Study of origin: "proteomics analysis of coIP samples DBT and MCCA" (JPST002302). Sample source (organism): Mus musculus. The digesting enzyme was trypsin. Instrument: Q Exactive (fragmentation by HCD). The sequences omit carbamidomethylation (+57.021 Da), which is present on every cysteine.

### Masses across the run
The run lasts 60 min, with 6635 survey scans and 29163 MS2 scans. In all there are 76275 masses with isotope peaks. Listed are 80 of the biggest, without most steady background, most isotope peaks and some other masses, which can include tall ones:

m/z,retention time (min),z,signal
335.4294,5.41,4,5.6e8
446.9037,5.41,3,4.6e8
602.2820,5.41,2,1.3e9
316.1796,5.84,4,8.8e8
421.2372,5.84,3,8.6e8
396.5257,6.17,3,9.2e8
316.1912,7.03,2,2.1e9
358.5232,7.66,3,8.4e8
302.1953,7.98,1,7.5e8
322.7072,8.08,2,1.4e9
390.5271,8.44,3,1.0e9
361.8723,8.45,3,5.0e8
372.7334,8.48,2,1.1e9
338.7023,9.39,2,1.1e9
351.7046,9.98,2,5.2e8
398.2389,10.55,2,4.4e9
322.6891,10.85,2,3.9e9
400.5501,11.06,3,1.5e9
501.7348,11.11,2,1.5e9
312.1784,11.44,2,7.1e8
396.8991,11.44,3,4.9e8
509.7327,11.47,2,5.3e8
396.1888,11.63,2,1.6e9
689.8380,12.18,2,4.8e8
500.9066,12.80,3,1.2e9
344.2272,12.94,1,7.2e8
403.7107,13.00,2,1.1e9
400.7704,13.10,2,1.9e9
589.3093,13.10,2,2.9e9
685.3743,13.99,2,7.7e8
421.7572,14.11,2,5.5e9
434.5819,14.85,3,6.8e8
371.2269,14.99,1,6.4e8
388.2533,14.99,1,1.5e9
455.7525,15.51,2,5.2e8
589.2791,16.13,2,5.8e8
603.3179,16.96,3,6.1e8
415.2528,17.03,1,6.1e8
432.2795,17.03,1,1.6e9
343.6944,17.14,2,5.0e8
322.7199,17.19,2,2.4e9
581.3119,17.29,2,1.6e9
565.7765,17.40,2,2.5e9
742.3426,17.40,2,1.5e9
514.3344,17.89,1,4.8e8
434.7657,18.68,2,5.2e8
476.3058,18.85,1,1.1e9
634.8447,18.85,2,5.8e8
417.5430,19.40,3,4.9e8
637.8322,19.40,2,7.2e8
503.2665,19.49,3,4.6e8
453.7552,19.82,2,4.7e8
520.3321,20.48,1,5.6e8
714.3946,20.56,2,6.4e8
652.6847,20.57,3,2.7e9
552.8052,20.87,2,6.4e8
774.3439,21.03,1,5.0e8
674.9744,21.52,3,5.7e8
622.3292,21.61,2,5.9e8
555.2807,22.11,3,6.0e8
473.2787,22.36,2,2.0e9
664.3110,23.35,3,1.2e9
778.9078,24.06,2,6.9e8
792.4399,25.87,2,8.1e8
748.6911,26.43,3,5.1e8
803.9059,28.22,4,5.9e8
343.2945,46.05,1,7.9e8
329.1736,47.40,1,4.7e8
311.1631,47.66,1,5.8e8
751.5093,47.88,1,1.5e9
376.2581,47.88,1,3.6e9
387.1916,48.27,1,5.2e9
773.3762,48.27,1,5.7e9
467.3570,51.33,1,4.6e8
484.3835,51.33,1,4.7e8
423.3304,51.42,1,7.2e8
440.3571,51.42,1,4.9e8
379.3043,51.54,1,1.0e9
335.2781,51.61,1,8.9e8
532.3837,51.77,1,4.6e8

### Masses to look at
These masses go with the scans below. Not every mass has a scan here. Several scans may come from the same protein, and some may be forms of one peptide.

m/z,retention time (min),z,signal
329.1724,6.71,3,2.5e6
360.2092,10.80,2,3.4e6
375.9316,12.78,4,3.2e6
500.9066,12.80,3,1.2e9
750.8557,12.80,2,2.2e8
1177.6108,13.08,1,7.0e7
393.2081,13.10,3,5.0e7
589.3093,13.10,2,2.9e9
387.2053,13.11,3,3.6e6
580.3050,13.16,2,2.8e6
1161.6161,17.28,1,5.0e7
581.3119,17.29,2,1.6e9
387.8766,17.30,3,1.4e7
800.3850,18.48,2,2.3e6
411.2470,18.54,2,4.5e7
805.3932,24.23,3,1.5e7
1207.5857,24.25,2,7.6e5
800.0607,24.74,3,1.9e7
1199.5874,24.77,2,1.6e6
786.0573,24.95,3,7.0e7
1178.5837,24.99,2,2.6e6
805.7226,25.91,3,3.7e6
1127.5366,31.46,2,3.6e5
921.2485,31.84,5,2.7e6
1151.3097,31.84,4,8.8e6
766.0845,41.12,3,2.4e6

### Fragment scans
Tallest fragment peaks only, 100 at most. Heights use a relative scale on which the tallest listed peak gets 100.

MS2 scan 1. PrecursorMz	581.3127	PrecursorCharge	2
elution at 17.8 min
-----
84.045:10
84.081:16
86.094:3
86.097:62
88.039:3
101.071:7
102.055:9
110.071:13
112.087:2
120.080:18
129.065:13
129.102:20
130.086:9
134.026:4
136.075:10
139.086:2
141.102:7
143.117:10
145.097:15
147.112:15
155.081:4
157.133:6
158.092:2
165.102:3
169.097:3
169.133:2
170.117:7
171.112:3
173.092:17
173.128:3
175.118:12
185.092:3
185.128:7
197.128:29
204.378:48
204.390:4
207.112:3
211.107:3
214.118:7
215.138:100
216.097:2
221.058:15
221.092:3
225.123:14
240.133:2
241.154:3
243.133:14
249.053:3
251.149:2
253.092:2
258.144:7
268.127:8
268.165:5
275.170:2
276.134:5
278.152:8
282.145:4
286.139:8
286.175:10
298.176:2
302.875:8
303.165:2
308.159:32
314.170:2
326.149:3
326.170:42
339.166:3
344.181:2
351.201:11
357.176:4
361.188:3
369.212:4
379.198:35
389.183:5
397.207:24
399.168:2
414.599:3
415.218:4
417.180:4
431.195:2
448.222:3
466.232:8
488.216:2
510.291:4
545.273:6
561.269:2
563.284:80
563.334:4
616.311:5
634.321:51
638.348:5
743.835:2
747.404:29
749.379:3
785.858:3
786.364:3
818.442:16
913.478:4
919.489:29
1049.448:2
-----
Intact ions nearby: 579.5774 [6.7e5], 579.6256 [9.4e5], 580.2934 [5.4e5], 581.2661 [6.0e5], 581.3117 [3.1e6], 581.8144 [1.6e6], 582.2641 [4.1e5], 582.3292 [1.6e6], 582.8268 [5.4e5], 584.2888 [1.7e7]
Interpreted peaks: E-H2O immonium at 84.045, K-NH3 immonium at 84.081, L/I immonium at 86.097, a1+ at 102.055, y1-H2O+ at 129.102, y1-NH3+ at 130.086, AP-CO internal at 141.102, TA-CO internal at 145.097, y1+ at 147.112, TA-H2O internal at 155.081, AL-CO internal at 157.133, AP internal at 169.097, TA internal at 173.092, PS internal at 185.092, AL internal at 185.128, a2+ at 215.138, b2-H2O+ at 225.123, b2+ at 243.133, PST-H2O internal at 268.127, ITA-H2O internal at 268.165, y2+ at 278.152, y5++ at 282.145, PST internal at 286.139, ITA internal at 286.175, b3-H2O+ at 326.170, b3+ at 344.181, APST internal at 357.176, y3-H2O+ at 361.188, LAPS internal at 369.212, y3+ at 379.198, b4-H2O+ at 397.207, b4+ at 415.218, PSTM internal at 417.180, y4-H2O+ at 448.222, y4+ at 466.232, b5-H2O+ at 510.291, y5-H2O+ at 545.273, y5+ at 563.284, y6-H2O+ at 616.311, y6+ at 634.321, y7+ at 747.404, y8+ at 818.442, y9+ at 919.489
Possible peptides:
* EITALAPSTMK | 0.99
Source protein: Actin, alpha cardiac muscle 1 (Actc1, P68033) (or a close relative)

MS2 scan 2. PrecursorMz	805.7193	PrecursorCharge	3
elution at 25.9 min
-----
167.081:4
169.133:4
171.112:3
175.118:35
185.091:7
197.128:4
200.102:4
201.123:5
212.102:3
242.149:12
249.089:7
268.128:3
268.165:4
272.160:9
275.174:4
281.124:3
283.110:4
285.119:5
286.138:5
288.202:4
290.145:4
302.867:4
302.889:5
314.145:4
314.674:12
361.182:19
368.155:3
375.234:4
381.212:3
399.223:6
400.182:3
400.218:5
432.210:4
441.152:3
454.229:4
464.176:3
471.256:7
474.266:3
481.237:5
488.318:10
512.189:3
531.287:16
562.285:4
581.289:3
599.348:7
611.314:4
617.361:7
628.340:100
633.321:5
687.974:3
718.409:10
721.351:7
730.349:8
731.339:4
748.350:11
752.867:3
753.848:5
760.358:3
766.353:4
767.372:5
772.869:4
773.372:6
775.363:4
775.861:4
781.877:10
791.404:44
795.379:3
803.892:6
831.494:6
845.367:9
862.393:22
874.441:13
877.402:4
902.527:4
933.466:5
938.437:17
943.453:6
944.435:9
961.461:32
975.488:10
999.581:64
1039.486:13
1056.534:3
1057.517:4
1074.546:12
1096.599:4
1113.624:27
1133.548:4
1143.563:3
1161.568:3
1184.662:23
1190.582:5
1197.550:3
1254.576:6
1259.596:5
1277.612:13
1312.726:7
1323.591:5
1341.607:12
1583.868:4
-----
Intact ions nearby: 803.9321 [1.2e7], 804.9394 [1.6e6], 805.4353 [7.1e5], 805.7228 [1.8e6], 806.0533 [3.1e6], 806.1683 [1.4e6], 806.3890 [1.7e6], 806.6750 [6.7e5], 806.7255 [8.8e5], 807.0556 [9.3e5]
Interpreted peaks: GI internal at 171.112, y1+ at 175.118, LS internal at 201.123, GIA internal at 242.149, TM[Oxidation] internal at 249.089, PGI internal at 268.165, y2+ at 290.145, y6++ at 314.674, y3+ at 361.182, b3+ at 400.218, PGIAD internal at 454.229, y4+ at 474.266, b8++ at 481.237, y5+ at 531.287, y6-NH3+ at 611.314, y6+ at 628.340, b6-H2O+ at 730.349, b6-NH3+ at 731.339, y7+ at 791.404, y8-CH4SO+ at 874.441, y8+ at 938.437, b8-H2O+ at 943.453, b8-NH3+ at 944.435, b8+ at 961.461, y9-CH4SO+ at 975.488, y9+ at 1039.486, b9-H2O+ at 1056.534, b9+ at 1074.546, y11-CH4SO+ at 1133.548, y12-CH4SO+ at 1190.582, y11+ at 1197.550, y12+ at 1254.576, y13-CH4SO+ at 1277.612, y13-H2O+ at 1323.591, y13+ at 1341.607
Possible peptides:
* [Carbamyl]-KDLYANNVLSGGTTM[Oxidation]YPGIADR | 0.80
* none of these | 0.20
Source protein: Actin, alpha cardiac muscle 1 (Actc1, P68033) (or a close relative), if the peptide is right

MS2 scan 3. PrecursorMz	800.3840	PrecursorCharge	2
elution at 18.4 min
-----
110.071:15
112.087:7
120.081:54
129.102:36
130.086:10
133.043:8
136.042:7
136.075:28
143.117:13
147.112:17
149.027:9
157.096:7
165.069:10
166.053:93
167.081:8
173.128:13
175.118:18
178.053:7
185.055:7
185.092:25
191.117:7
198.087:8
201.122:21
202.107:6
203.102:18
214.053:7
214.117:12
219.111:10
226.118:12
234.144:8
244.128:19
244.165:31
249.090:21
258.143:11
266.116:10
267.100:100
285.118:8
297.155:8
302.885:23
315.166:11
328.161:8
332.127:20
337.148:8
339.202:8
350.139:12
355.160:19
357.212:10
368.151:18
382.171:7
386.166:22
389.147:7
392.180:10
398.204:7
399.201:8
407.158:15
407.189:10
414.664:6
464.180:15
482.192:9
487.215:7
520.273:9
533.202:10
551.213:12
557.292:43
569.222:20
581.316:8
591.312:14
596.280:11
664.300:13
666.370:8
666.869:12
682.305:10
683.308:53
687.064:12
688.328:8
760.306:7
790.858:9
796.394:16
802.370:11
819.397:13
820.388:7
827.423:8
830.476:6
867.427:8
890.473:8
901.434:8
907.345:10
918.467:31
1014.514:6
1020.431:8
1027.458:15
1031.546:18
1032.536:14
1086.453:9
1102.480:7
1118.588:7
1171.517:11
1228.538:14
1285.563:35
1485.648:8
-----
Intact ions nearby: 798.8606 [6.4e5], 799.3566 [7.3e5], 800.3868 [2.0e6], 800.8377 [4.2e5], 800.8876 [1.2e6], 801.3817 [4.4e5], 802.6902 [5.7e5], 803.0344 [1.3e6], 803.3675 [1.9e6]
Interpreted peaks: Y immonium at 136.075, y1+ at 166.053, y2-CH4SO+ at 203.102, b2-H2O+ at 226.118, b2+ at 244.128, y2-H2O+ at 249.090, LSG internal at 258.143, y2+ at 267.100, LSGG internal at 315.166, NNV internal at 328.161, b3-H2O+ at 339.202, y3-H2O+ at 350.139, b3+ at 357.212, y3+ at 368.151, DLY internal at 392.180, ANNV internal at 399.201, y4-H2O+ at 407.158, y5-H2O+ at 464.180, y5+ at 482.192, b4+ at 520.273, y6-H2O+ at 551.213, y6+ at 569.222, b5+ at 591.312, y7-H2O+ at 664.300, y7+ at 682.305, b6-NH3+ at 688.328, b7-NH3+ at 802.370, b7+ at 819.397, a8+ at 890.473, b8-NH3+ at 901.434, b8+ at 918.467, b9-NH3+ at 1014.514, b9+ at 1031.546, b10+ at 1118.588
Possible peptides:
* KDLYANNVLSGGTTM[Oxidation] | 0.99
Source protein: Actin, alpha cardiac muscle 1 (Actc1, P68033) (or a close relative)

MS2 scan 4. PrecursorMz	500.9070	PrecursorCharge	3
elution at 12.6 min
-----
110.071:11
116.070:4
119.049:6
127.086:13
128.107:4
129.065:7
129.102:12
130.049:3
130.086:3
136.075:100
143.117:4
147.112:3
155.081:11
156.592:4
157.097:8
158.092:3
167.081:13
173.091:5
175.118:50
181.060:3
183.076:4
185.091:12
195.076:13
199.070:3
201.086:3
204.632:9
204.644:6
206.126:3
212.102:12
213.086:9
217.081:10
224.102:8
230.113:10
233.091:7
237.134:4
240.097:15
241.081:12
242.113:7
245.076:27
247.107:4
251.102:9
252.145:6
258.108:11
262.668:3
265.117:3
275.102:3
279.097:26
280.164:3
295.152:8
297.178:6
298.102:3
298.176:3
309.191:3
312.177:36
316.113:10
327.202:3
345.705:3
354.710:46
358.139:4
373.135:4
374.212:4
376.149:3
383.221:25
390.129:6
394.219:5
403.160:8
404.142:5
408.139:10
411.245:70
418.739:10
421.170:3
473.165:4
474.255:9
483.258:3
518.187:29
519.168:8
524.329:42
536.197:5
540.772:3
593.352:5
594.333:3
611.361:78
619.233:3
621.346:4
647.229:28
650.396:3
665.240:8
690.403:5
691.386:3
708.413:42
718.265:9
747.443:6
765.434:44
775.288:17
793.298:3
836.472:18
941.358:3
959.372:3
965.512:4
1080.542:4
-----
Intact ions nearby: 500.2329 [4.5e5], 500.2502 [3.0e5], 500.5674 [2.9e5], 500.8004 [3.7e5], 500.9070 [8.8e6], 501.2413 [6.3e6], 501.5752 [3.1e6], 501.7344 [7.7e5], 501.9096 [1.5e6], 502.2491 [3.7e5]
Interpreted peaks: H immonium at 110.071, GP-CO internal at 127.086, AG internal at 129.065, Y immonium at 136.075, GP internal at 155.081, y2++ at 156.592, PS-CO internal at 157.097, y1-NH3+ at 158.092, PS-H2O internal at 167.081, EA-CO internal at 173.091, y1+ at 175.118, EA-H2O internal at 183.076, PS internal at 185.091, EA internal at 201.086, y3++ at 206.126, DE-CO internal at 217.081, GPS-H2O internal at 224.102, a2+ at 230.113, VH internal at 237.134, b2-H2O+ at 240.097, b2-NH3+ at 241.081, GPS internal at 242.113, DE internal at 245.076, YD-CO internal at 251.102, b2+ at 258.108, y4++ at 262.668, YD internal at 279.097, PSI-H2O internal at 280.164, y2-NH3+ at 295.152, y5-H2O++ at 297.178, DEA-H2O internal at 298.102, PSI internal at 298.176, y2+ at 312.177, DEA internal at 316.113, y6-H2O++ at 345.705, y6++ at 354.710, DEAG internal at 373.135, y7-H2O++ at 374.212, y7++ at 383.221, EYD-H2O internal at 390.129, y3-NH3+ at 394.219, b3-H2O+ at 403.160, b3-NH3+ at 404.142, EYD internal at 408.139, y3+ at 411.245, y8++ at 418.739, b3+ at 421.170, y9-H2O++ at 474.255, y9++ at 483.258, b4-H2O+ at 518.187, b4-NH3+ at 519.168, y4+ at 524.329, b4+ at 536.197, y10++ at 540.772, y5-H2O+ at 593.352, y5-NH3+ at 594.333, y5+ at 611.361, b5-H2O+ at 647.229, b5+ at 665.240, y6-H2O+ at 690.403, y6-NH3+ at 691.386, y6+ at 708.413, b6-H2O+ at 718.265, y7+ at 765.434, b7-H2O+ at 775.288, b7+ at 793.298, y8+ at 836.472, b9-H2O+ at 959.372, y9+ at 965.512, y10+ at 1080.542
Possible peptides:
* QEYDEAGPSIVHR | 0.99
Source protein: Actin, alpha cardiac muscle 1 (Actc1, P68033) (or a close relative)

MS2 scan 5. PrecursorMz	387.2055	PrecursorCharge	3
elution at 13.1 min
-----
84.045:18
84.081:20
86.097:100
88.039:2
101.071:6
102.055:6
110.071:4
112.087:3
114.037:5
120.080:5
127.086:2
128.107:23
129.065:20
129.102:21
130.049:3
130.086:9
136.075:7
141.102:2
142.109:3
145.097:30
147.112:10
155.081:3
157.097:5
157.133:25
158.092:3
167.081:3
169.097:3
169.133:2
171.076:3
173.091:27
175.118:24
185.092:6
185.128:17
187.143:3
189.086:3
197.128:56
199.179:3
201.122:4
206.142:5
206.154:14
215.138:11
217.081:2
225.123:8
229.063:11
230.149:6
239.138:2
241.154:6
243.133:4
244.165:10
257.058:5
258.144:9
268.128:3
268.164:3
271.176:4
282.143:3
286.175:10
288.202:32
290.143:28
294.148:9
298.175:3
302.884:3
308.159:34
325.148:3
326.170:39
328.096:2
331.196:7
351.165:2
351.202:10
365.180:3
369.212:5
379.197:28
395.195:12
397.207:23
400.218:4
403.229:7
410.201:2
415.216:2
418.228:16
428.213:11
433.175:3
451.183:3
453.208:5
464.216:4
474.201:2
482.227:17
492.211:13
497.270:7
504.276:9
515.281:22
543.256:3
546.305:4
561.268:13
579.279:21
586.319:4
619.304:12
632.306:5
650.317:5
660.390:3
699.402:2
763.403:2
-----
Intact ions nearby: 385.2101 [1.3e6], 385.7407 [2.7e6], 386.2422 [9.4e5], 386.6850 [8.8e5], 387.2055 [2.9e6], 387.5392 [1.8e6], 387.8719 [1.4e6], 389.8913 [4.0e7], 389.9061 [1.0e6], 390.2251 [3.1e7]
Interpreted peaks: E-H2O immonium at 84.045, K-NH3 immonium at 84.081, L/I immonium at 86.097, a1+ at 102.055, y1-H2O+ at 129.102, y1-NH3+ at 130.086, y1+ at 147.112, a2+ at 215.138, b2-H2O+ at 225.123, y2-CH4SO+ at 230.149, b2+ at 243.133, y5-CH4SO++ at 258.144, IT[Dehydrated]A internal at 268.164, y5++ at 290.143, y2+ at 294.148, a3+ at 298.175, b3-H2O+ at 308.159, b3+ at 326.170, y3-CH4SO+ at 331.196, a4+ at 369.212, b4-H2O+ at 379.197, y3+ at 395.195, b4+ at 397.207, y4-CH4SO+ at 418.228, PSTM[Oxidation] internal at 433.175, y4-H2O+ at 464.216, y4+ at 482.227, y5-CH4SO+ at 515.281, y5-H2O+ at 561.268, y5+ at 579.279, y6-CH4SO+ at 586.319, y6-H2O+ at 632.306, y6+ at 650.317, y7-CH4SO+ at 699.402, y7+ at 763.403
Possible peptides:
* EIT[Dehydrated]ALAPSTM[Oxidation]K | 0.85
* none of these | 0.15
Source protein: Actin, alpha cardiac muscle 1 (Actc1, P68033) (or a close relative)

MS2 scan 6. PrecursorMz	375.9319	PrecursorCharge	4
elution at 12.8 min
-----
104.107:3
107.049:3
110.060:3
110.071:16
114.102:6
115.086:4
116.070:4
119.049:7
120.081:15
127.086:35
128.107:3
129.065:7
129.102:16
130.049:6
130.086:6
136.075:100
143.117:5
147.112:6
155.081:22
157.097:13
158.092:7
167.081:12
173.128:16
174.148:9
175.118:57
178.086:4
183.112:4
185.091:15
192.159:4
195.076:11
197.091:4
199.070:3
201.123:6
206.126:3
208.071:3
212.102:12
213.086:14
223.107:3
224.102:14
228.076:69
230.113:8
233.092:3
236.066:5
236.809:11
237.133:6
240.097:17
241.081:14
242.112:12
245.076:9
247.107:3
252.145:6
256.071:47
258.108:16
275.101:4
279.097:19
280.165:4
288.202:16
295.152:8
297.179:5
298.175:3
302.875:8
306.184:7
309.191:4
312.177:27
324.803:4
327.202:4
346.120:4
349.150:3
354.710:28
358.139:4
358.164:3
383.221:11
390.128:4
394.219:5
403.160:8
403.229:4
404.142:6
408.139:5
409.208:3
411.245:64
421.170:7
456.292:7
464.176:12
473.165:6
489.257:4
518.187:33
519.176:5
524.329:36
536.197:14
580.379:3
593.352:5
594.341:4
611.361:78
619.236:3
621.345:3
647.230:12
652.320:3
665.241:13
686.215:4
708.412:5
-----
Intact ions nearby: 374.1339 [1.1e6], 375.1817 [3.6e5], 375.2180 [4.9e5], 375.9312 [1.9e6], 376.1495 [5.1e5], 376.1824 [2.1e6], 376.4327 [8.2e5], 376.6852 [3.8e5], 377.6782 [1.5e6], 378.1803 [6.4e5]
Same neutral mass as scan 4, in a different charge state and at about the same time. Shared peaks include that scan's y2+, y3+, y3++, y4+, y5+, y6+, y6++ and y7++.
Interpreted peaks: H immonium at 110.071, GP-CO internal at 127.086, AG internal at 129.065, Y immonium at 136.075, GP internal at 155.081, PS-CO internal at 157.097, y1-NH3+ at 158.092, PS-H2O internal at 167.081, SI-CO internal at 173.128, y1+ at 175.118, SI-H2O internal at 183.112, PS internal at 185.091, SI internal at 201.123, y3++ at 206.126, GPS-H2O internal at 224.102, a2+ at 230.113, y6+++ at 236.809, VH internal at 237.133, b2-H2O+ at 240.097, b2-NH3+ at 241.081, GPS internal at 242.112, DE internal at 245.076, b2+ at 258.108, YD internal at 279.097, PSI-H2O internal at 280.165, y2-NH3+ at 295.152, y5-H2O++ at 297.179, PSI internal at 298.175, y5++ at 306.184, y2+ at 312.177, y6++ at 354.710, y7++ at 383.221, EYD-H2O internal at 390.128, y3-NH3+ at 394.219, b3-H2O+ at 403.160, b3-NH3+ at 404.142, EYD internal at 408.139, y3+ at 411.245, b3+ at 421.170, b4-H2O+ at 518.187, b4-NH3+ at 519.176, y4+ at 524.329, b4+ at 536.197, y5-H2O+ at 593.352, y5+ at 611.361, b5-H2O+ at 647.230, b5+ at 665.241, y6+ at 708.412
Possible peptides:
* QEYDEAGPSIVHR | 0.99
Source protein: Actin, alpha cardiac muscle 1 (Actc1, P68033) (or a close relative)

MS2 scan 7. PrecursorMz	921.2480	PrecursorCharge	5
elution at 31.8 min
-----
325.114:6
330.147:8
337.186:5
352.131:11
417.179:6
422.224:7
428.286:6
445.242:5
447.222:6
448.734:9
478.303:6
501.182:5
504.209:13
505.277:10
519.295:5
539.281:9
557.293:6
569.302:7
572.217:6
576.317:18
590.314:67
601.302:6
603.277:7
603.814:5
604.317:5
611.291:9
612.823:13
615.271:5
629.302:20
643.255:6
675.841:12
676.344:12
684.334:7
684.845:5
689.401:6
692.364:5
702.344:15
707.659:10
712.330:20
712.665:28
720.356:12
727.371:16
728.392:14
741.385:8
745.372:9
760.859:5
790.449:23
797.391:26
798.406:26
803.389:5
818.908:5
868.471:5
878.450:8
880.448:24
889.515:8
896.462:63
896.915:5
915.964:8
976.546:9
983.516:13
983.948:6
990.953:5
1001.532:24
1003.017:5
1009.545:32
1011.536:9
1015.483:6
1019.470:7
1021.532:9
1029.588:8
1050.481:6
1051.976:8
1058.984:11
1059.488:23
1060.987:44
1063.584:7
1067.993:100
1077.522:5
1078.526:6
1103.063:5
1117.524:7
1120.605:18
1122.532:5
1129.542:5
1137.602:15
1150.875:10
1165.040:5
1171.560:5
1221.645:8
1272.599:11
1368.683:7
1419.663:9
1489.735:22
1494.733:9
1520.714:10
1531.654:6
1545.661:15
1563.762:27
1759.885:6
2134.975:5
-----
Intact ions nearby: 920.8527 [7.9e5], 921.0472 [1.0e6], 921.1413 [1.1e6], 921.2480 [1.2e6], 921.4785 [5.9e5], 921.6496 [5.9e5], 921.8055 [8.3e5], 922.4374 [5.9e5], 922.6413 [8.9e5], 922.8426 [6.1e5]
Interpreted peaks: b11-H2O++ at 603.814, b11-H2O++ iso1 at 604.317, y12++ at 798.406, b9-H2O+ at 1021.532
Possible peptides:
* RPQYSNPPVQGEVMENADNQGAGEQGRPVRQNMYRGYRPR | 0.15
* DFLQAQQVQ[Deamidated]SPVELYSDWLSVGHVDEFLSFVPTSDQKGFR as its M+2 isotope | 0.10
* DFLQAQ[Deamidated]QVQSPVELYSDWLSVGHVDEFLSFVPTSDQKGFR as its M+2 isotope | 0.10
* DFLQAQQVQSPVELYSDWLSVGHVDEFLSFVPTSDQKGFR as its M+3 isotope | 0.10
* none of these | 0.55

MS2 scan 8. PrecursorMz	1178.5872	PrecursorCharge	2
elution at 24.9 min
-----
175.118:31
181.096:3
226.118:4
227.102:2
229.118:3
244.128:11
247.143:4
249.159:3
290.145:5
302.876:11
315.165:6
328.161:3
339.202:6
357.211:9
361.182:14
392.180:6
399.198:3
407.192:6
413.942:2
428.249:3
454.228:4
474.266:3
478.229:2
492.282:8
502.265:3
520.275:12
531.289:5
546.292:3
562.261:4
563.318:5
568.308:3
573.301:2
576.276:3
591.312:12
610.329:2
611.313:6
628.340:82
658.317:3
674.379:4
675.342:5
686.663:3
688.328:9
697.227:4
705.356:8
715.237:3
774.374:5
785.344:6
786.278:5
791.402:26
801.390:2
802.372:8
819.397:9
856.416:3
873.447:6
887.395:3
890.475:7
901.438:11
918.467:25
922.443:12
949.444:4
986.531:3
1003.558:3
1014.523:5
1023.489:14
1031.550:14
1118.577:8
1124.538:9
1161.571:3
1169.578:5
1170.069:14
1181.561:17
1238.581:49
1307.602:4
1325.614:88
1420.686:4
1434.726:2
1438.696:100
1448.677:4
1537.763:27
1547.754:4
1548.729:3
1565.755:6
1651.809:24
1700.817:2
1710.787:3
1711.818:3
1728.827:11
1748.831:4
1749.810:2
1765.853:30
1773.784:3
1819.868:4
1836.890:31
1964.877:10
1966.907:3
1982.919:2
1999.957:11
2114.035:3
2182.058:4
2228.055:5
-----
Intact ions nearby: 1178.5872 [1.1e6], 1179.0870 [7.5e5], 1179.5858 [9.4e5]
Compared with scan 3, this peptide measures about 756.41 Da heavier. Shared peaks include that scan's b2+, b3+, b4+, b5+, b7+, b8+, b9+ and b10+. Shifted by that mass: that scan's y1+ to 922.443 (y8+ here), y2+ to 1023.489 (y9+ here), y3+ to 1124.538 (y10+ here), y5+ to 1238.581 (y12+ here), y6+ to 1325.614 (y13+ here).
Interpreted peaks: y1+ at 175.118, b2-H2O+ at 226.118, b2-NH3+ at 227.102, DL internal at 229.118, b2+ at 244.128, y2+ at 290.145, LSGG internal at 315.165, NNV internal at 328.161, b3-H2O+ at 339.202, b3+ at 357.211, y3+ at 361.182, DLY internal at 392.180, ANNV internal at 399.198, PGIAD internal at 454.228, y4+ at 474.266, a4+ at 492.282, b4-H2O+ at 502.265, b4+ at 520.275, y5+ at 531.289, a5+ at 563.318, b5-H2O+ at 573.301, b5+ at 591.312, y6-H2O+ at 610.329, y6-NH3+ at 611.313, y6+ at 628.340, b6-NH3+ at 688.328, b6+ at 705.356, y7-NH3+ at 774.374, y7+ at 791.402, b7-H2O+ at 801.390, b7-NH3+ at 802.372, b7+ at 819.397, a8+ at 890.475, b8-NH3+ at 901.438, b8+ at 918.467, y8+ at 922.443, a9+ at 1003.558, b9-NH3+ at 1014.523, y9+ at 1023.489, b9+ at 1031.550, b10+ at 1118.577, y10+ at 1124.538, parent-H2O++ at 1169.578, parent-NH3++ at 1170.069, y11+ at 1181.561, y12+ at 1238.581, y13-H2O+ at 1307.602, y13+ at 1325.614, y14-H2O+ at 1420.686, b14+ at 1434.726, y14+ at 1438.696, y15+ at 1537.763, b15-H2O+ at 1547.754, b15-NH3+ at 1548.729, b15+ at 1565.755, y16+ at 1651.809, a16+ at 1700.817, b16+ at 1728.827, y17-NH3+ at 1748.831, y17+ at 1765.853, y18-NH3+ at 1819.868, y18+ at 1836.890, y19-NH3+ at 1982.919, y19+ at 1999.957, b21+ at 2182.058, y21+ at 2228.055
Possible peptides:
* KDLYANNVLSGGTTMYPGIADR | 0.99
Source protein: Actin, alpha cardiac muscle 1 (Actc1, P68033) (or a close relative)

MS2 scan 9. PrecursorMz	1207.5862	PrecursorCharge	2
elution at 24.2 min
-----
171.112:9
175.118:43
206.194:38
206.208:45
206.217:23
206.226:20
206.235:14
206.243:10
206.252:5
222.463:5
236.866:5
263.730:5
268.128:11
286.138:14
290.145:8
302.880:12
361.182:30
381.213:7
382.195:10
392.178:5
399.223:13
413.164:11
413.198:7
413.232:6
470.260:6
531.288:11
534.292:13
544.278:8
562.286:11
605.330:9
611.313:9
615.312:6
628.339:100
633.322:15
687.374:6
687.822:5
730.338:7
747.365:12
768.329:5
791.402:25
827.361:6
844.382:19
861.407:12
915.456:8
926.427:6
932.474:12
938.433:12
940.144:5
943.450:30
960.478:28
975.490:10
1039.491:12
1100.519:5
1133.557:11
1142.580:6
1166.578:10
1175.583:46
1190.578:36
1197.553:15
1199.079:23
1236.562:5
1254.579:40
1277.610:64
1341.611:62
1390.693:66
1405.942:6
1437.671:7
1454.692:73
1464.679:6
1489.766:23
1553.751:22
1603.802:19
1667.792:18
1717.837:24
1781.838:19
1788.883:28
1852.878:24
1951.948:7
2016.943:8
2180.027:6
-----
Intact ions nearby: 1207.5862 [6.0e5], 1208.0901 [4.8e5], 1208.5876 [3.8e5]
Against scan 8, this peptide measures about 58.00 Da heavier. Shared peaks include scan 8's y1+, y2+, y3+, y5+, y6+ and y7+.
Interpreted peaks: b1+ at 171.112, y1+ at 175.118, b2-H2O+ at 268.128, b2+ at 286.138, y2+ at 290.145, y3+ at 361.182, b3-H2O+ at 381.213, b3-NH3+ at 382.195, DLY internal at 392.178, b3+ at 399.223, y5+ at 531.288, a4+ at 534.292, b4-H2O+ at 544.278, b4+ at 562.286, a5+ at 605.330, y6-NH3+ at 611.313, b5-H2O+ at 615.312, y6+ at 628.339, b5+ at 633.322, b6-NH3+ at 730.338, b6+ at 747.365, y7+ at 791.402, b7-NH3+ at 844.382, b7+ at 861.407, y8+ at 938.433, b8-NH3+ at 943.450, b8+ at 960.478, y9-CH4SO+ at 975.490, y9+ at 1039.491, y11-CH4SO+ at 1133.557, b10-H2O+ at 1142.580, parent-CH4SO++ at 1175.583, y12-CH4SO+ at 1190.578, y11+ at 1197.553, parent-NH3++ at 1199.079, y12-H2O+ at 1236.562, y12+ at 1254.579, y13-CH4SO+ at 1277.610, y13+ at 1341.611, y14-CH4SO+ at 1390.693, y14-NH3+ at 1437.671, y14+ at 1454.692, y15-CH4SO+ at 1489.766, y15+ at 1553.751, y16-CH4SO+ at 1603.802, y16+ at 1667.792, y17-CH4SO+ at 1717.837, y17+ at 1781.838, y18-CH4SO+ at 1788.883, y18+ at 1852.878, y19-CH4SO+ at 1951.948
Possible peptides:
* [Acetyl]-KDLYANNVLSGGTTM[Oxidation]YPGIADR | 0.90
Source protein: Actin, alpha cardiac muscle 1 (Actc1, P68033) (or a close relative)

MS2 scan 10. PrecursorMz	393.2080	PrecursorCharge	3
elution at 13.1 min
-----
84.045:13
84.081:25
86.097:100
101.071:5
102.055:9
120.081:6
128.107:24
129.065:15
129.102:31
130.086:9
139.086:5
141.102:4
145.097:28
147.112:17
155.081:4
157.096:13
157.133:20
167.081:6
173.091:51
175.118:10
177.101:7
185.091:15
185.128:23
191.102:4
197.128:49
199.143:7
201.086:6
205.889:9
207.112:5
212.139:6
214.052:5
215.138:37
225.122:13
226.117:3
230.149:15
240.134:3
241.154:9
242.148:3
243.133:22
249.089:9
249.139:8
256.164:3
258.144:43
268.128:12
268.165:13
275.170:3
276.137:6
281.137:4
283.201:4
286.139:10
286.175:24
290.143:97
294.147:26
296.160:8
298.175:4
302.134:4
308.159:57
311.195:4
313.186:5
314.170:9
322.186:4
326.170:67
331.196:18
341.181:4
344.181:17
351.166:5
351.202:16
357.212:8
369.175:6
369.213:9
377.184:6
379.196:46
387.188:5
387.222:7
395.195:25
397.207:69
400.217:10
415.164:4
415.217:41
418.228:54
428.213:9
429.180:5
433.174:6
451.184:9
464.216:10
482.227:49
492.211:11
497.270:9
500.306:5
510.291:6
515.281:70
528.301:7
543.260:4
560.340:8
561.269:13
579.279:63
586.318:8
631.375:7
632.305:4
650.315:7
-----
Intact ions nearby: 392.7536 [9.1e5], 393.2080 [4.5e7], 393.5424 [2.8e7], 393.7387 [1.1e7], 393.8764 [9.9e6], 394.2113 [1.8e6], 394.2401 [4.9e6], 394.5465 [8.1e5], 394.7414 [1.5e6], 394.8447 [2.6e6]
Relative to scan 1, the neutral mass is about 15.99 Da heavier. Recurring here: scan 1's b2+, b3+, b4+ and y1+. Moved by the same mass, divided by the ion's charge: scan 1's y2+ to 294.147, y3+ to 395.195, y4+ to 482.227, y5+ to 579.279, y5++ to 290.143.
Interpreted peaks: E-H2O immonium at 84.045, K-NH3 immonium at 84.081, L/I immonium at 86.097, a1+ at 102.055, y1-H2O+ at 129.102, y1-NH3+ at 130.086, TA-CO internal at 145.097, y1+ at 147.112, TA-H2O internal at 155.081, PS-CO internal at 157.096, AL-CO internal at 157.133, PS-H2O internal at 167.081, TA internal at 173.091, PS internal at 185.091, AL internal at 185.128, a2+ at 215.138, b2-H2O+ at 225.122, y2-CH4SO+ at 230.149, b2+ at 243.133, TM[Oxidation] internal at 249.089, ALA internal at 256.164, y5-CH4SO++ at 258.144, PST-H2O internal at 268.128, ITA-H2O internal at 268.165, y2-H2O+ at 276.137, y5-H2O++ at 281.137, PST internal at 286.139, ITA internal at 286.175, y5++ at 290.143, y2+ at 294.147, b3-H2O+ at 326.170, y3-CH4SO+ at 331.196, b3+ at 344.181, TALA internal at 357.212, LAPS internal at 369.213, y3-H2O+ at 377.184, a4+ at 387.222, y3+ at 395.195, b4-H2O+ at 397.207, b4+ at 415.217, y4-CH4SO+ at 418.228, PSTM[Oxidation] internal at 433.174, y4-H2O+ at 464.216, y4+ at 482.227, a5+ at 500.306, b5-H2O+ at 510.291, y5-CH4SO+ at 515.281, b5+ at 528.301, y5-H2O+ at 561.269, y5+ at 579.279, y6-CH4SO+ at 586.318, y6-H2O+ at 632.305, y6+ at 650.315
Possible peptides:
* EITALAPSTM[Oxidation]K | 0.99
Source protein: Actin, alpha cardiac muscle 1 (Actc1, P68033) (or a close relative)

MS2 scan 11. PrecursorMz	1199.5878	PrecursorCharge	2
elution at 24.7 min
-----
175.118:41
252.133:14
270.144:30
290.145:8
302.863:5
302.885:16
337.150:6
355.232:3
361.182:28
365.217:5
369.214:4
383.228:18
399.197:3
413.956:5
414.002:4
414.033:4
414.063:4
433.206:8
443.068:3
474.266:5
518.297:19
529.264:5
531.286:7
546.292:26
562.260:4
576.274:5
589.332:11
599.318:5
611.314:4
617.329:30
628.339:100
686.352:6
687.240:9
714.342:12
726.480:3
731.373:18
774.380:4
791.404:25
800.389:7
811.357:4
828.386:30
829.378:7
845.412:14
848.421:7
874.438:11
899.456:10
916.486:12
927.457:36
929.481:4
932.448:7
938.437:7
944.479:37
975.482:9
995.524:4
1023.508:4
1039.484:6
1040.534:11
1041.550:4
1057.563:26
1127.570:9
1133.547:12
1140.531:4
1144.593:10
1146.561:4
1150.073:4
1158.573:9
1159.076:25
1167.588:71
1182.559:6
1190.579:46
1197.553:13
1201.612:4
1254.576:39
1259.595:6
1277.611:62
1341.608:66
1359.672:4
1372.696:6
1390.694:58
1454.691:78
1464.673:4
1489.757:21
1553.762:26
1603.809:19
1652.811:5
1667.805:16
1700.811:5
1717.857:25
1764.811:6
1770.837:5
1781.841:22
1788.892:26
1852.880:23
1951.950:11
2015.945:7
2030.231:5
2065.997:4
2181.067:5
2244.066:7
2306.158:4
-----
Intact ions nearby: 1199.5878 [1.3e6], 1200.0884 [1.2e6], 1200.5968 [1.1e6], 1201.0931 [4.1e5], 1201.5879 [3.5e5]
Against scan 9, this peptide measures about 16.00 Da lighter. Recurring here: scan 9's y11+, y12+, y13+, y14+, y15+, y16+, y17+ and y18+. Shifted by that mass: that scan's b2+ to 270.144, b3+ to 383.228, b4+ to 546.292, b5+ to 617.329, b6+ to 731.373.
Interpreted peaks: y1+ at 175.118, b2-H2O+ at 252.133, b2+ at 270.144, y2+ at 290.145, a3+ at 355.232, y3+ at 361.182, b3-H2O+ at 365.217, b3+ at 383.228, ANNV internal at 399.197, y4+ at 474.266, a4+ at 518.297, b4-NH3+ at 529.264, y5+ at 531.286, b4+ at 546.292, a5+ at 589.332, b5-H2O+ at 599.318, y6-NH3+ at 611.314, b5+ at 617.329, y6+ at 628.339, b6-NH3+ at 714.342, b6+ at 731.373, y7-NH3+ at 774.380, y7+ at 791.404, b7-NH3+ at 828.386, b7+ at 845.412, y8-CH4SO+ at 874.438, a8+ at 916.486, b8-NH3+ at 927.457, y8+ at 938.437, b8+ at 944.479, y9-CH4SO+ at 975.482, y9+ at 1039.484, b9-NH3+ at 1040.534, b9+ at 1057.563, b10-NH3+ at 1127.570, y10+ at 1140.531, b10+ at 1144.593, parent-CH4SO++ at 1167.588, parent-H2O++ at 1190.579, y11+ at 1197.553, b11+ at 1201.612, y12+ at 1254.576, y13-CH4SO+ at 1277.611, y13+ at 1341.608, y14-CH4SO+ at 1390.694, y14+ at 1454.691, y15-CH4SO+ at 1489.757, y15+ at 1553.762, y16-CH4SO+ at 1603.809, y16+ at 1667.805, y17-NH3+ at 1764.811, b16+ at 1770.837, y17+ at 1781.841, y18-CH4SO+ at 1788.892, y18+ at 1852.880, y19-CH4SO+ at 1951.950, y19+ at 2015.945, y21+ at 2244.066
Possible peptides:
* [Delta:H(2)C(2)]-KDLYANNVLSGGTTM[Oxidation]YPGIADR | 0.90
Source protein: Actin, alpha cardiac muscle 1 (Actc1, P68033) (or a close relative)

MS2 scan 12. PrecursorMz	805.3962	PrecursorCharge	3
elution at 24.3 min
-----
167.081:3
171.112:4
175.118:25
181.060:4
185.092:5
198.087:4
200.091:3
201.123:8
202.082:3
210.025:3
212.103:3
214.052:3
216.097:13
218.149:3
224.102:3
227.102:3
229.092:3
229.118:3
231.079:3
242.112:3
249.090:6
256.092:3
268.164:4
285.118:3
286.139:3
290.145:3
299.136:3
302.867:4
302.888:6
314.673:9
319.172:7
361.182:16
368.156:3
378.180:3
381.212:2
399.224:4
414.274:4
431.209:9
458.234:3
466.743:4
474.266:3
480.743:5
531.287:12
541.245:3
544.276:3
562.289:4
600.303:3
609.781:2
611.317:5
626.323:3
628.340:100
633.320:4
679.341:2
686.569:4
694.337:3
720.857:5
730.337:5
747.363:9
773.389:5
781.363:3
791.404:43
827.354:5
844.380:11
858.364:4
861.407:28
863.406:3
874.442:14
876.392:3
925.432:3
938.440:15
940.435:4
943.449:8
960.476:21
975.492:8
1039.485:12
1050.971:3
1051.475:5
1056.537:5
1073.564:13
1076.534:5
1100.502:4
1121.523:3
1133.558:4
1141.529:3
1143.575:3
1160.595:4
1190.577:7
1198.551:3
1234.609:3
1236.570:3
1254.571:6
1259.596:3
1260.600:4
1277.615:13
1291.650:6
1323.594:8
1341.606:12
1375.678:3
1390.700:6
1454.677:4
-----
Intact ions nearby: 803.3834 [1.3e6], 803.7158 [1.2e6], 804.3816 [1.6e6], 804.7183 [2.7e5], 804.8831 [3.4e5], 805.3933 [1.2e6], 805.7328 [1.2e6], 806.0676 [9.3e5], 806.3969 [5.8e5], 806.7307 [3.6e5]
The same neutral mass as scan 9, at another charge and at about the same time. Shared peaks include that scan's y5+, y6+, y7+, y8+, y9+, y12+, y13+ and y14+.
Interpreted peaks: b1+ at 171.112, y1+ at 175.118, GGT-H2O internal at 198.087, LS internal at 201.123, SGG internal at 202.082, GGT internal at 216.097, NN internal at 229.092, DL internal at 229.118, TM[Oxidation]-H2O internal at 231.079, TM[Oxidation] internal at 249.090, PGI internal at 268.164, b2+ at 286.139, y2+ at 290.145, y6++ at 314.673, y3+ at 361.182, b3-H2O+ at 381.212, b3+ at 399.224, b7++ at 431.209, y4+ at 474.266, b8++ at 480.743, y5+ at 531.287, b4-H2O+ at 544.276, b4+ at 562.289, b11-H2O++ at 600.303, y6-NH3+ at 611.317, y6+ at 628.340, b5+ at 633.320, b13-H2O++ at 679.341, b6-NH3+ at 730.337, b6+ at 747.363, y7-H2O+ at 773.389, y7+ at 791.404, b7-NH3+ at 844.380, b7+ at 861.407, y8-CH4SO+ at 874.442, y8+ at 938.440, b8-NH3+ at 943.449, b8+ at 960.476, y9-CH4SO+ at 975.492, y9+ at 1039.485, b9-NH3+ at 1056.537, b9+ at 1073.564, y10-CH4SO+ at 1076.534, y11-CH4SO+ at 1133.558, b10-NH3+ at 1143.575, b10+ at 1160.595, y12-CH4SO+ at 1190.577, y12-H2O+ at 1236.570, y12+ at 1254.571, y13-CH4SO+ at 1277.615, y13-H2O+ at 1323.594, y13+ at 1341.606, b13+ at 1375.678, y14-CH4SO+ at 1390.700, y14+ at 1454.677
Possible peptides:
* [Acetyl]-KDLYANNVLSGGTTM[Oxidation]YPGIADR | 0.90
Source protein: Actin, alpha cardiac muscle 1 (Actc1, P68033) (or a close relative)

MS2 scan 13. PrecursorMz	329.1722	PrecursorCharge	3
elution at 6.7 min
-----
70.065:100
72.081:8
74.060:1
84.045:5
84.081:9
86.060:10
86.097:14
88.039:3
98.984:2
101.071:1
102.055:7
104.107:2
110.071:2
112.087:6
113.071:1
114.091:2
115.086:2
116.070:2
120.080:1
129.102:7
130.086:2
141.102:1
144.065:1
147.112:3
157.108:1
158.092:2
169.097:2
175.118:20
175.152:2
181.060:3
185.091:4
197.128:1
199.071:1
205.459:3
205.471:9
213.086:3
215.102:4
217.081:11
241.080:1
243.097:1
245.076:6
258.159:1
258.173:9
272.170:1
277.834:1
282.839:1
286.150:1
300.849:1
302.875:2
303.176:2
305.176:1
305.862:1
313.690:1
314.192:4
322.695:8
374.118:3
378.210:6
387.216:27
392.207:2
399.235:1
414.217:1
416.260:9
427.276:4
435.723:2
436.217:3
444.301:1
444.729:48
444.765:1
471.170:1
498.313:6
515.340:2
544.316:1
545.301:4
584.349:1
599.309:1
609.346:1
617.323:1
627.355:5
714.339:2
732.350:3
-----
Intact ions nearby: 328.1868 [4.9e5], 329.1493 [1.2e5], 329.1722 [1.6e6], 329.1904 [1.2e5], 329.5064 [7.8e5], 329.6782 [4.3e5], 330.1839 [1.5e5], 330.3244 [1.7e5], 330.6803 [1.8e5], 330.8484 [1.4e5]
Interpreted peaks: P immonium at 70.065, E-H2O immonium at 84.045, L/I immonium at 86.097, D immonium at 88.039, E immonium at 102.055, R-NH3 immonium at 112.087, y1-H2O+ at 157.108, y1-NH3+ at 158.092, y1+ at 175.118, a2+ at 185.091, b2+ at 213.086, DE-CO internal at 217.081, DE internal at 245.076, y4++ at 258.173, y5-H2O++ at 313.690, y2-NH3+ at 314.192, y5++ at 322.695, DEE internal at 374.118, y6-H2O++ at 378.210, y6++ at 387.216, y3-NH3+ at 427.276, y7-H2O++ at 435.723, y7-NH3++ at 436.217, y3+ at 444.301, y7++ at 444.729, b4+ at 471.170, y4-NH3+ at 498.313, y4+ at 515.340, y5-NH3+ at 627.355
Possible peptides:
* PDEEALRR | 0.99
Source protein: LIM domain-binding protein 3 (Ldb3, Q9JKS4)

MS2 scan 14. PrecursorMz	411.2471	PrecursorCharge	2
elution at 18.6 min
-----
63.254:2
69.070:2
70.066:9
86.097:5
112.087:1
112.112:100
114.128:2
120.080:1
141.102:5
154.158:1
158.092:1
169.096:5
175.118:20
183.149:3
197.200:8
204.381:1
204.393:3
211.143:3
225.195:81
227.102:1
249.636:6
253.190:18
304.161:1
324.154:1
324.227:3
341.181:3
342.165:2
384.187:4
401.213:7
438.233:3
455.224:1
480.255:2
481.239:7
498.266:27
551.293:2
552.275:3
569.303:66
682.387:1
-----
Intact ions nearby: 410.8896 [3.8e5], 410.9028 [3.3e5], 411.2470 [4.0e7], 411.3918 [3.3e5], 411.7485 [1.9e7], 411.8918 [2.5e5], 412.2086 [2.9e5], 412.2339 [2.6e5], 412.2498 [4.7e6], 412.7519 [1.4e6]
Interpreted peaks: P immonium at 70.066, L/I immonium at 86.097, R-NH3 immonium at 112.087, a1+ at 112.112, AP-CO internal at 141.102, y1-NH3+ at 158.092, AP internal at 169.096, y1+ at 175.118, a2+ at 225.195, PE internal at 227.102, y4++ at 249.636, b2+ at 253.190, y2+ at 304.161, PPE internal at 324.154, b3+ at 324.227, y3-NH3+ at 384.187, y3+ at 401.213, y4-H2O+ at 480.255, y4-NH3+ at 481.239, y4+ at 498.266, y5-H2O+ at 551.293, y5-NH3+ at 552.275, y5+ at 569.303, y6+ at 682.387
Possible peptides:
* [Delta:H(2)C(2)]-IIAPPER | 0.85
* none of these | 0.15
Source protein: Actin, alpha cardiac muscle 1 (Actc1, P68033) (or a close relative)

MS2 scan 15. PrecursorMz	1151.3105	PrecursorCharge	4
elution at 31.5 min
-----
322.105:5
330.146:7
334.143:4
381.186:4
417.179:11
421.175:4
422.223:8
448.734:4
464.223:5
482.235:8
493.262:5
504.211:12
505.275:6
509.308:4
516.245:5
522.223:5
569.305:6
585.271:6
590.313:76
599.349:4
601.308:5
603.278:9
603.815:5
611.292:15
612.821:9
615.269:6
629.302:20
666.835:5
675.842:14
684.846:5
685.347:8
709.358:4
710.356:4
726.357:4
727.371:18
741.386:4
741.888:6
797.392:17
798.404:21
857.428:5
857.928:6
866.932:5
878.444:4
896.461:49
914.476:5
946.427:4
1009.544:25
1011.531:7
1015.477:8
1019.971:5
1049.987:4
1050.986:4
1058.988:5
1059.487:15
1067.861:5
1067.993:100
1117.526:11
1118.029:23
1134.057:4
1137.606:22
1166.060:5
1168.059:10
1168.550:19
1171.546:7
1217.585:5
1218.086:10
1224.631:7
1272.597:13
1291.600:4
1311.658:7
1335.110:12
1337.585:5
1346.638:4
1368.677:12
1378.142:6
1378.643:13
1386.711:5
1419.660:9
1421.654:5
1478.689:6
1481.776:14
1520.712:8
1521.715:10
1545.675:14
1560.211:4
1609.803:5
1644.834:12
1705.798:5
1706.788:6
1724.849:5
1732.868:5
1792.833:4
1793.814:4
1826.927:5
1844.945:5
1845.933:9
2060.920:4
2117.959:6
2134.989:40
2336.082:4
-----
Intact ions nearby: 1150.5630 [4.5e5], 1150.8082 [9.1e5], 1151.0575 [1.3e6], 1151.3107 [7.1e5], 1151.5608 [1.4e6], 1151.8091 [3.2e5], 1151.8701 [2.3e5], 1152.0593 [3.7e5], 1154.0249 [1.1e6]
Interpreted peaks: y12-H2O++ at 675.842, y12++ at 684.846, y12++ iso1 at 685.347, y13++ at 741.386, y13++ iso1 at 741.888, b9+ at 1059.487, y21-NH3++ at 1168.059, y12+ at 1368.677, y13+ at 1481.776, b27++ at 1560.211, b18-H2O+ at 2117.959, b20+ at 2336.082
Possible peptides:
* DFLQAQQVQ[Deamidated]SPVELYSDWLSVGHVDEFLSFVPTSDQKGFR as its M+2 isotope | 0.10
* DFLQAQ[Deamidated]QVQSPVELYSDWLSVGHVDEFLSFVPTSDQKGFR as its M+2 isotope | 0.10
* DFLQAQQ[Deamidated]VQSPVELYSDWLSVGHVDEFLSFVPTSDQKGFR as its M+2 isotope | 0.10
* DFLQ[Deamidated]AQQVQSPVELYSDWLSVGHVDEFLSFVPTSDQKGFR as its M+2 isotope | 0.10
* none of these | 0.60
Source protein: Protein-arginine deiminase type-1 (Padi1, Q9Z185), if the peptide is right

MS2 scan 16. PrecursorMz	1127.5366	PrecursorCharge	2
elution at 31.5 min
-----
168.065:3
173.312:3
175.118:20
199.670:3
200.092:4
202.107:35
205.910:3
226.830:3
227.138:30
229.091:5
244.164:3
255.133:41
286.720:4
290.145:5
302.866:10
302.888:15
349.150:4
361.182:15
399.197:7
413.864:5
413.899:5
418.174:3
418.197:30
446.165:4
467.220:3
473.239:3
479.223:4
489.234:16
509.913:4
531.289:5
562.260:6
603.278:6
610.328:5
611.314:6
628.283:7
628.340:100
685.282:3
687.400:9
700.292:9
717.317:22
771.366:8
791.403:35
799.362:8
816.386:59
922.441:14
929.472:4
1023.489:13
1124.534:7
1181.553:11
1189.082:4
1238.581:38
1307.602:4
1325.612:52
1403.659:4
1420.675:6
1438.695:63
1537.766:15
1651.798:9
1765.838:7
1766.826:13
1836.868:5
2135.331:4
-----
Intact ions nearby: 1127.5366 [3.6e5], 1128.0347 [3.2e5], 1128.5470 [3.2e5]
Compared with scan 8, this peptide measures about 102.10 Da lighter. Recurring here: that scan's y11+, y12+, y13+, y14+, y15+, y16+, y17+ and y18+.
Interpreted peaks: y1+ at 175.118, a2+ at 227.138, NN internal at 229.091, b2+ at 255.133, y2+ at 290.145, YAN internal at 349.150, y3+ at 361.182, ANNV internal at 399.197, b3+ at 418.197, b4+ at 489.234, y5+ at 531.289, b5+ at 603.278, y6-H2O+ at 610.328, y6-NH3+ at 611.314, y6+ at 628.340, b6-NH3+ at 700.292, b6+ at 717.317, y7+ at 791.403, b7-NH3+ at 799.362, b7+ at 816.386, y8+ at 922.441, b8+ at 929.472, y9+ at 1023.489, y10+ at 1124.534, y11+ at 1181.553, y12+ at 1238.581, y13-H2O+ at 1307.602, y13+ at 1325.612, y14-H2O+ at 1420.675, y14+ at 1438.695, y15+ at 1537.766, y16+ at 1651.798, y17+ at 1765.838, y17+ iso1 at 1766.826, y18+ at 1836.868
Possible peptides:
* [Delta:H(2)C(2)]-DLYANNVLSGGTTMYPGIADR | 0.75
* none of these | 0.25
Source protein: Actin, alpha cardiac muscle 1 (Actc1, P68033) (or a close relative), if the peptide is right

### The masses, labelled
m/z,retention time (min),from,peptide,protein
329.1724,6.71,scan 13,PDEEALRR,Ldb3
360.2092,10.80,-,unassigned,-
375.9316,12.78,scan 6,QEYDEAGPSIVHR,Actc1 (or a close relative)
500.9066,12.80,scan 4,QEYDEAGPSIVHR,Actc1 (or a close relative)
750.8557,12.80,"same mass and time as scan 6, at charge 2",QEYDEAGPSIVHR,Actc1 (or a close relative)
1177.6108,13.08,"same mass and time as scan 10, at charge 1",EITALAPSTM[Oxidation]K,Actc1 (or a close relative)
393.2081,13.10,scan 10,EITALAPSTM[Oxidation]K,Actc1 (or a close relative)
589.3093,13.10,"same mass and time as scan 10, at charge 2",EITALAPSTM[Oxidation]K,Actc1 (or a close relative)
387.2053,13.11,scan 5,EIT[Dehydrated]ALAPSTM[Oxidation]K,Actc1 (or a close relative)
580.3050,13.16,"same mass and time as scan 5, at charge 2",EIT[Dehydrated]ALAPSTM[Oxidation]K,Actc1 (or a close relative)
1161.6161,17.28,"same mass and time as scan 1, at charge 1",EITALAPSTMK,Actc1 (or a close relative)
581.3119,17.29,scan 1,EITALAPSTMK,Actc1 (or a close relative)
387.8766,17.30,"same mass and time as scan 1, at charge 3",EITALAPSTMK,Actc1 (or a close relative)
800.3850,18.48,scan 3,KDLYANNVLSGGTTM[Oxidation],Actc1 (or a close relative)
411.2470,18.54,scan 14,[Delta:H(2)C(2)]-IIAPPER,Actc1 (or a close relative)
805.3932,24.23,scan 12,[Acetyl]-KDLYANNVLSGGTTM[Oxidation]YPGIADR,Actc1 (or a close relative)
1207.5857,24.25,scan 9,[Acetyl]-KDLYANNVLSGGTTM[Oxidation]YPGIADR,Actc1 (or a close relative)
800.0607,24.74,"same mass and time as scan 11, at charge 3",[Delta:H(2)C(2)]-KDLYANNVLSGGTTM[Oxidation]YPGIADR,Actc1 (or a close relative)
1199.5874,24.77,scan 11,[Delta:H(2)C(2)]-KDLYANNVLSGGTTM[Oxidation]YPGIADR,Actc1 (or a close relative)
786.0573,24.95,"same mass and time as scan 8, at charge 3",KDLYANNVLSGGTTMYPGIADR,Actc1 (or a close relative)
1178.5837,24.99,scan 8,KDLYANNVLSGGTTMYPGIADR,Actc1 (or a close relative)
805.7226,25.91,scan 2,[Carbamyl]-KDLYANNVLSGGTTM[Oxidation]YPGIADR (uncertain),"Actc1 (or a close relative), if the peptide is right"
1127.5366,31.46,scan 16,[Delta:H(2)C(2)]-DLYANNVLSGGTTMYPGIADR (uncertain),"Actc1 (or a close relative), if the peptide is right"
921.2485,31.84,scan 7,RPQYSNPPVQGEVMENADNQGAGEQGRPVRQNMYRGYRPR (only a guess),-
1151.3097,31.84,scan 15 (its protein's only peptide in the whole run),DFLQAQQVQ[Deamidated]SPVELYSDWLSVGHVDEFLSFVPTSDQKGFR as its M+2 isotope (only a guess),"Padi1, if the peptide is right (rests on one peptide)"
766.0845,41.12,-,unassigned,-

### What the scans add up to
- Scans 1, 3, 4, 5, 6, 8, 9, 10, 11, 12 and 14: 5 peptides of Actin, alpha cardiac muscle 1 (Actc1, P68033). These scans cover residues 293-314, 318-328, 331-337 and 362-374 of its 377 residues. Each could also come from a close relative. Scans 2 and 16 may belong here too.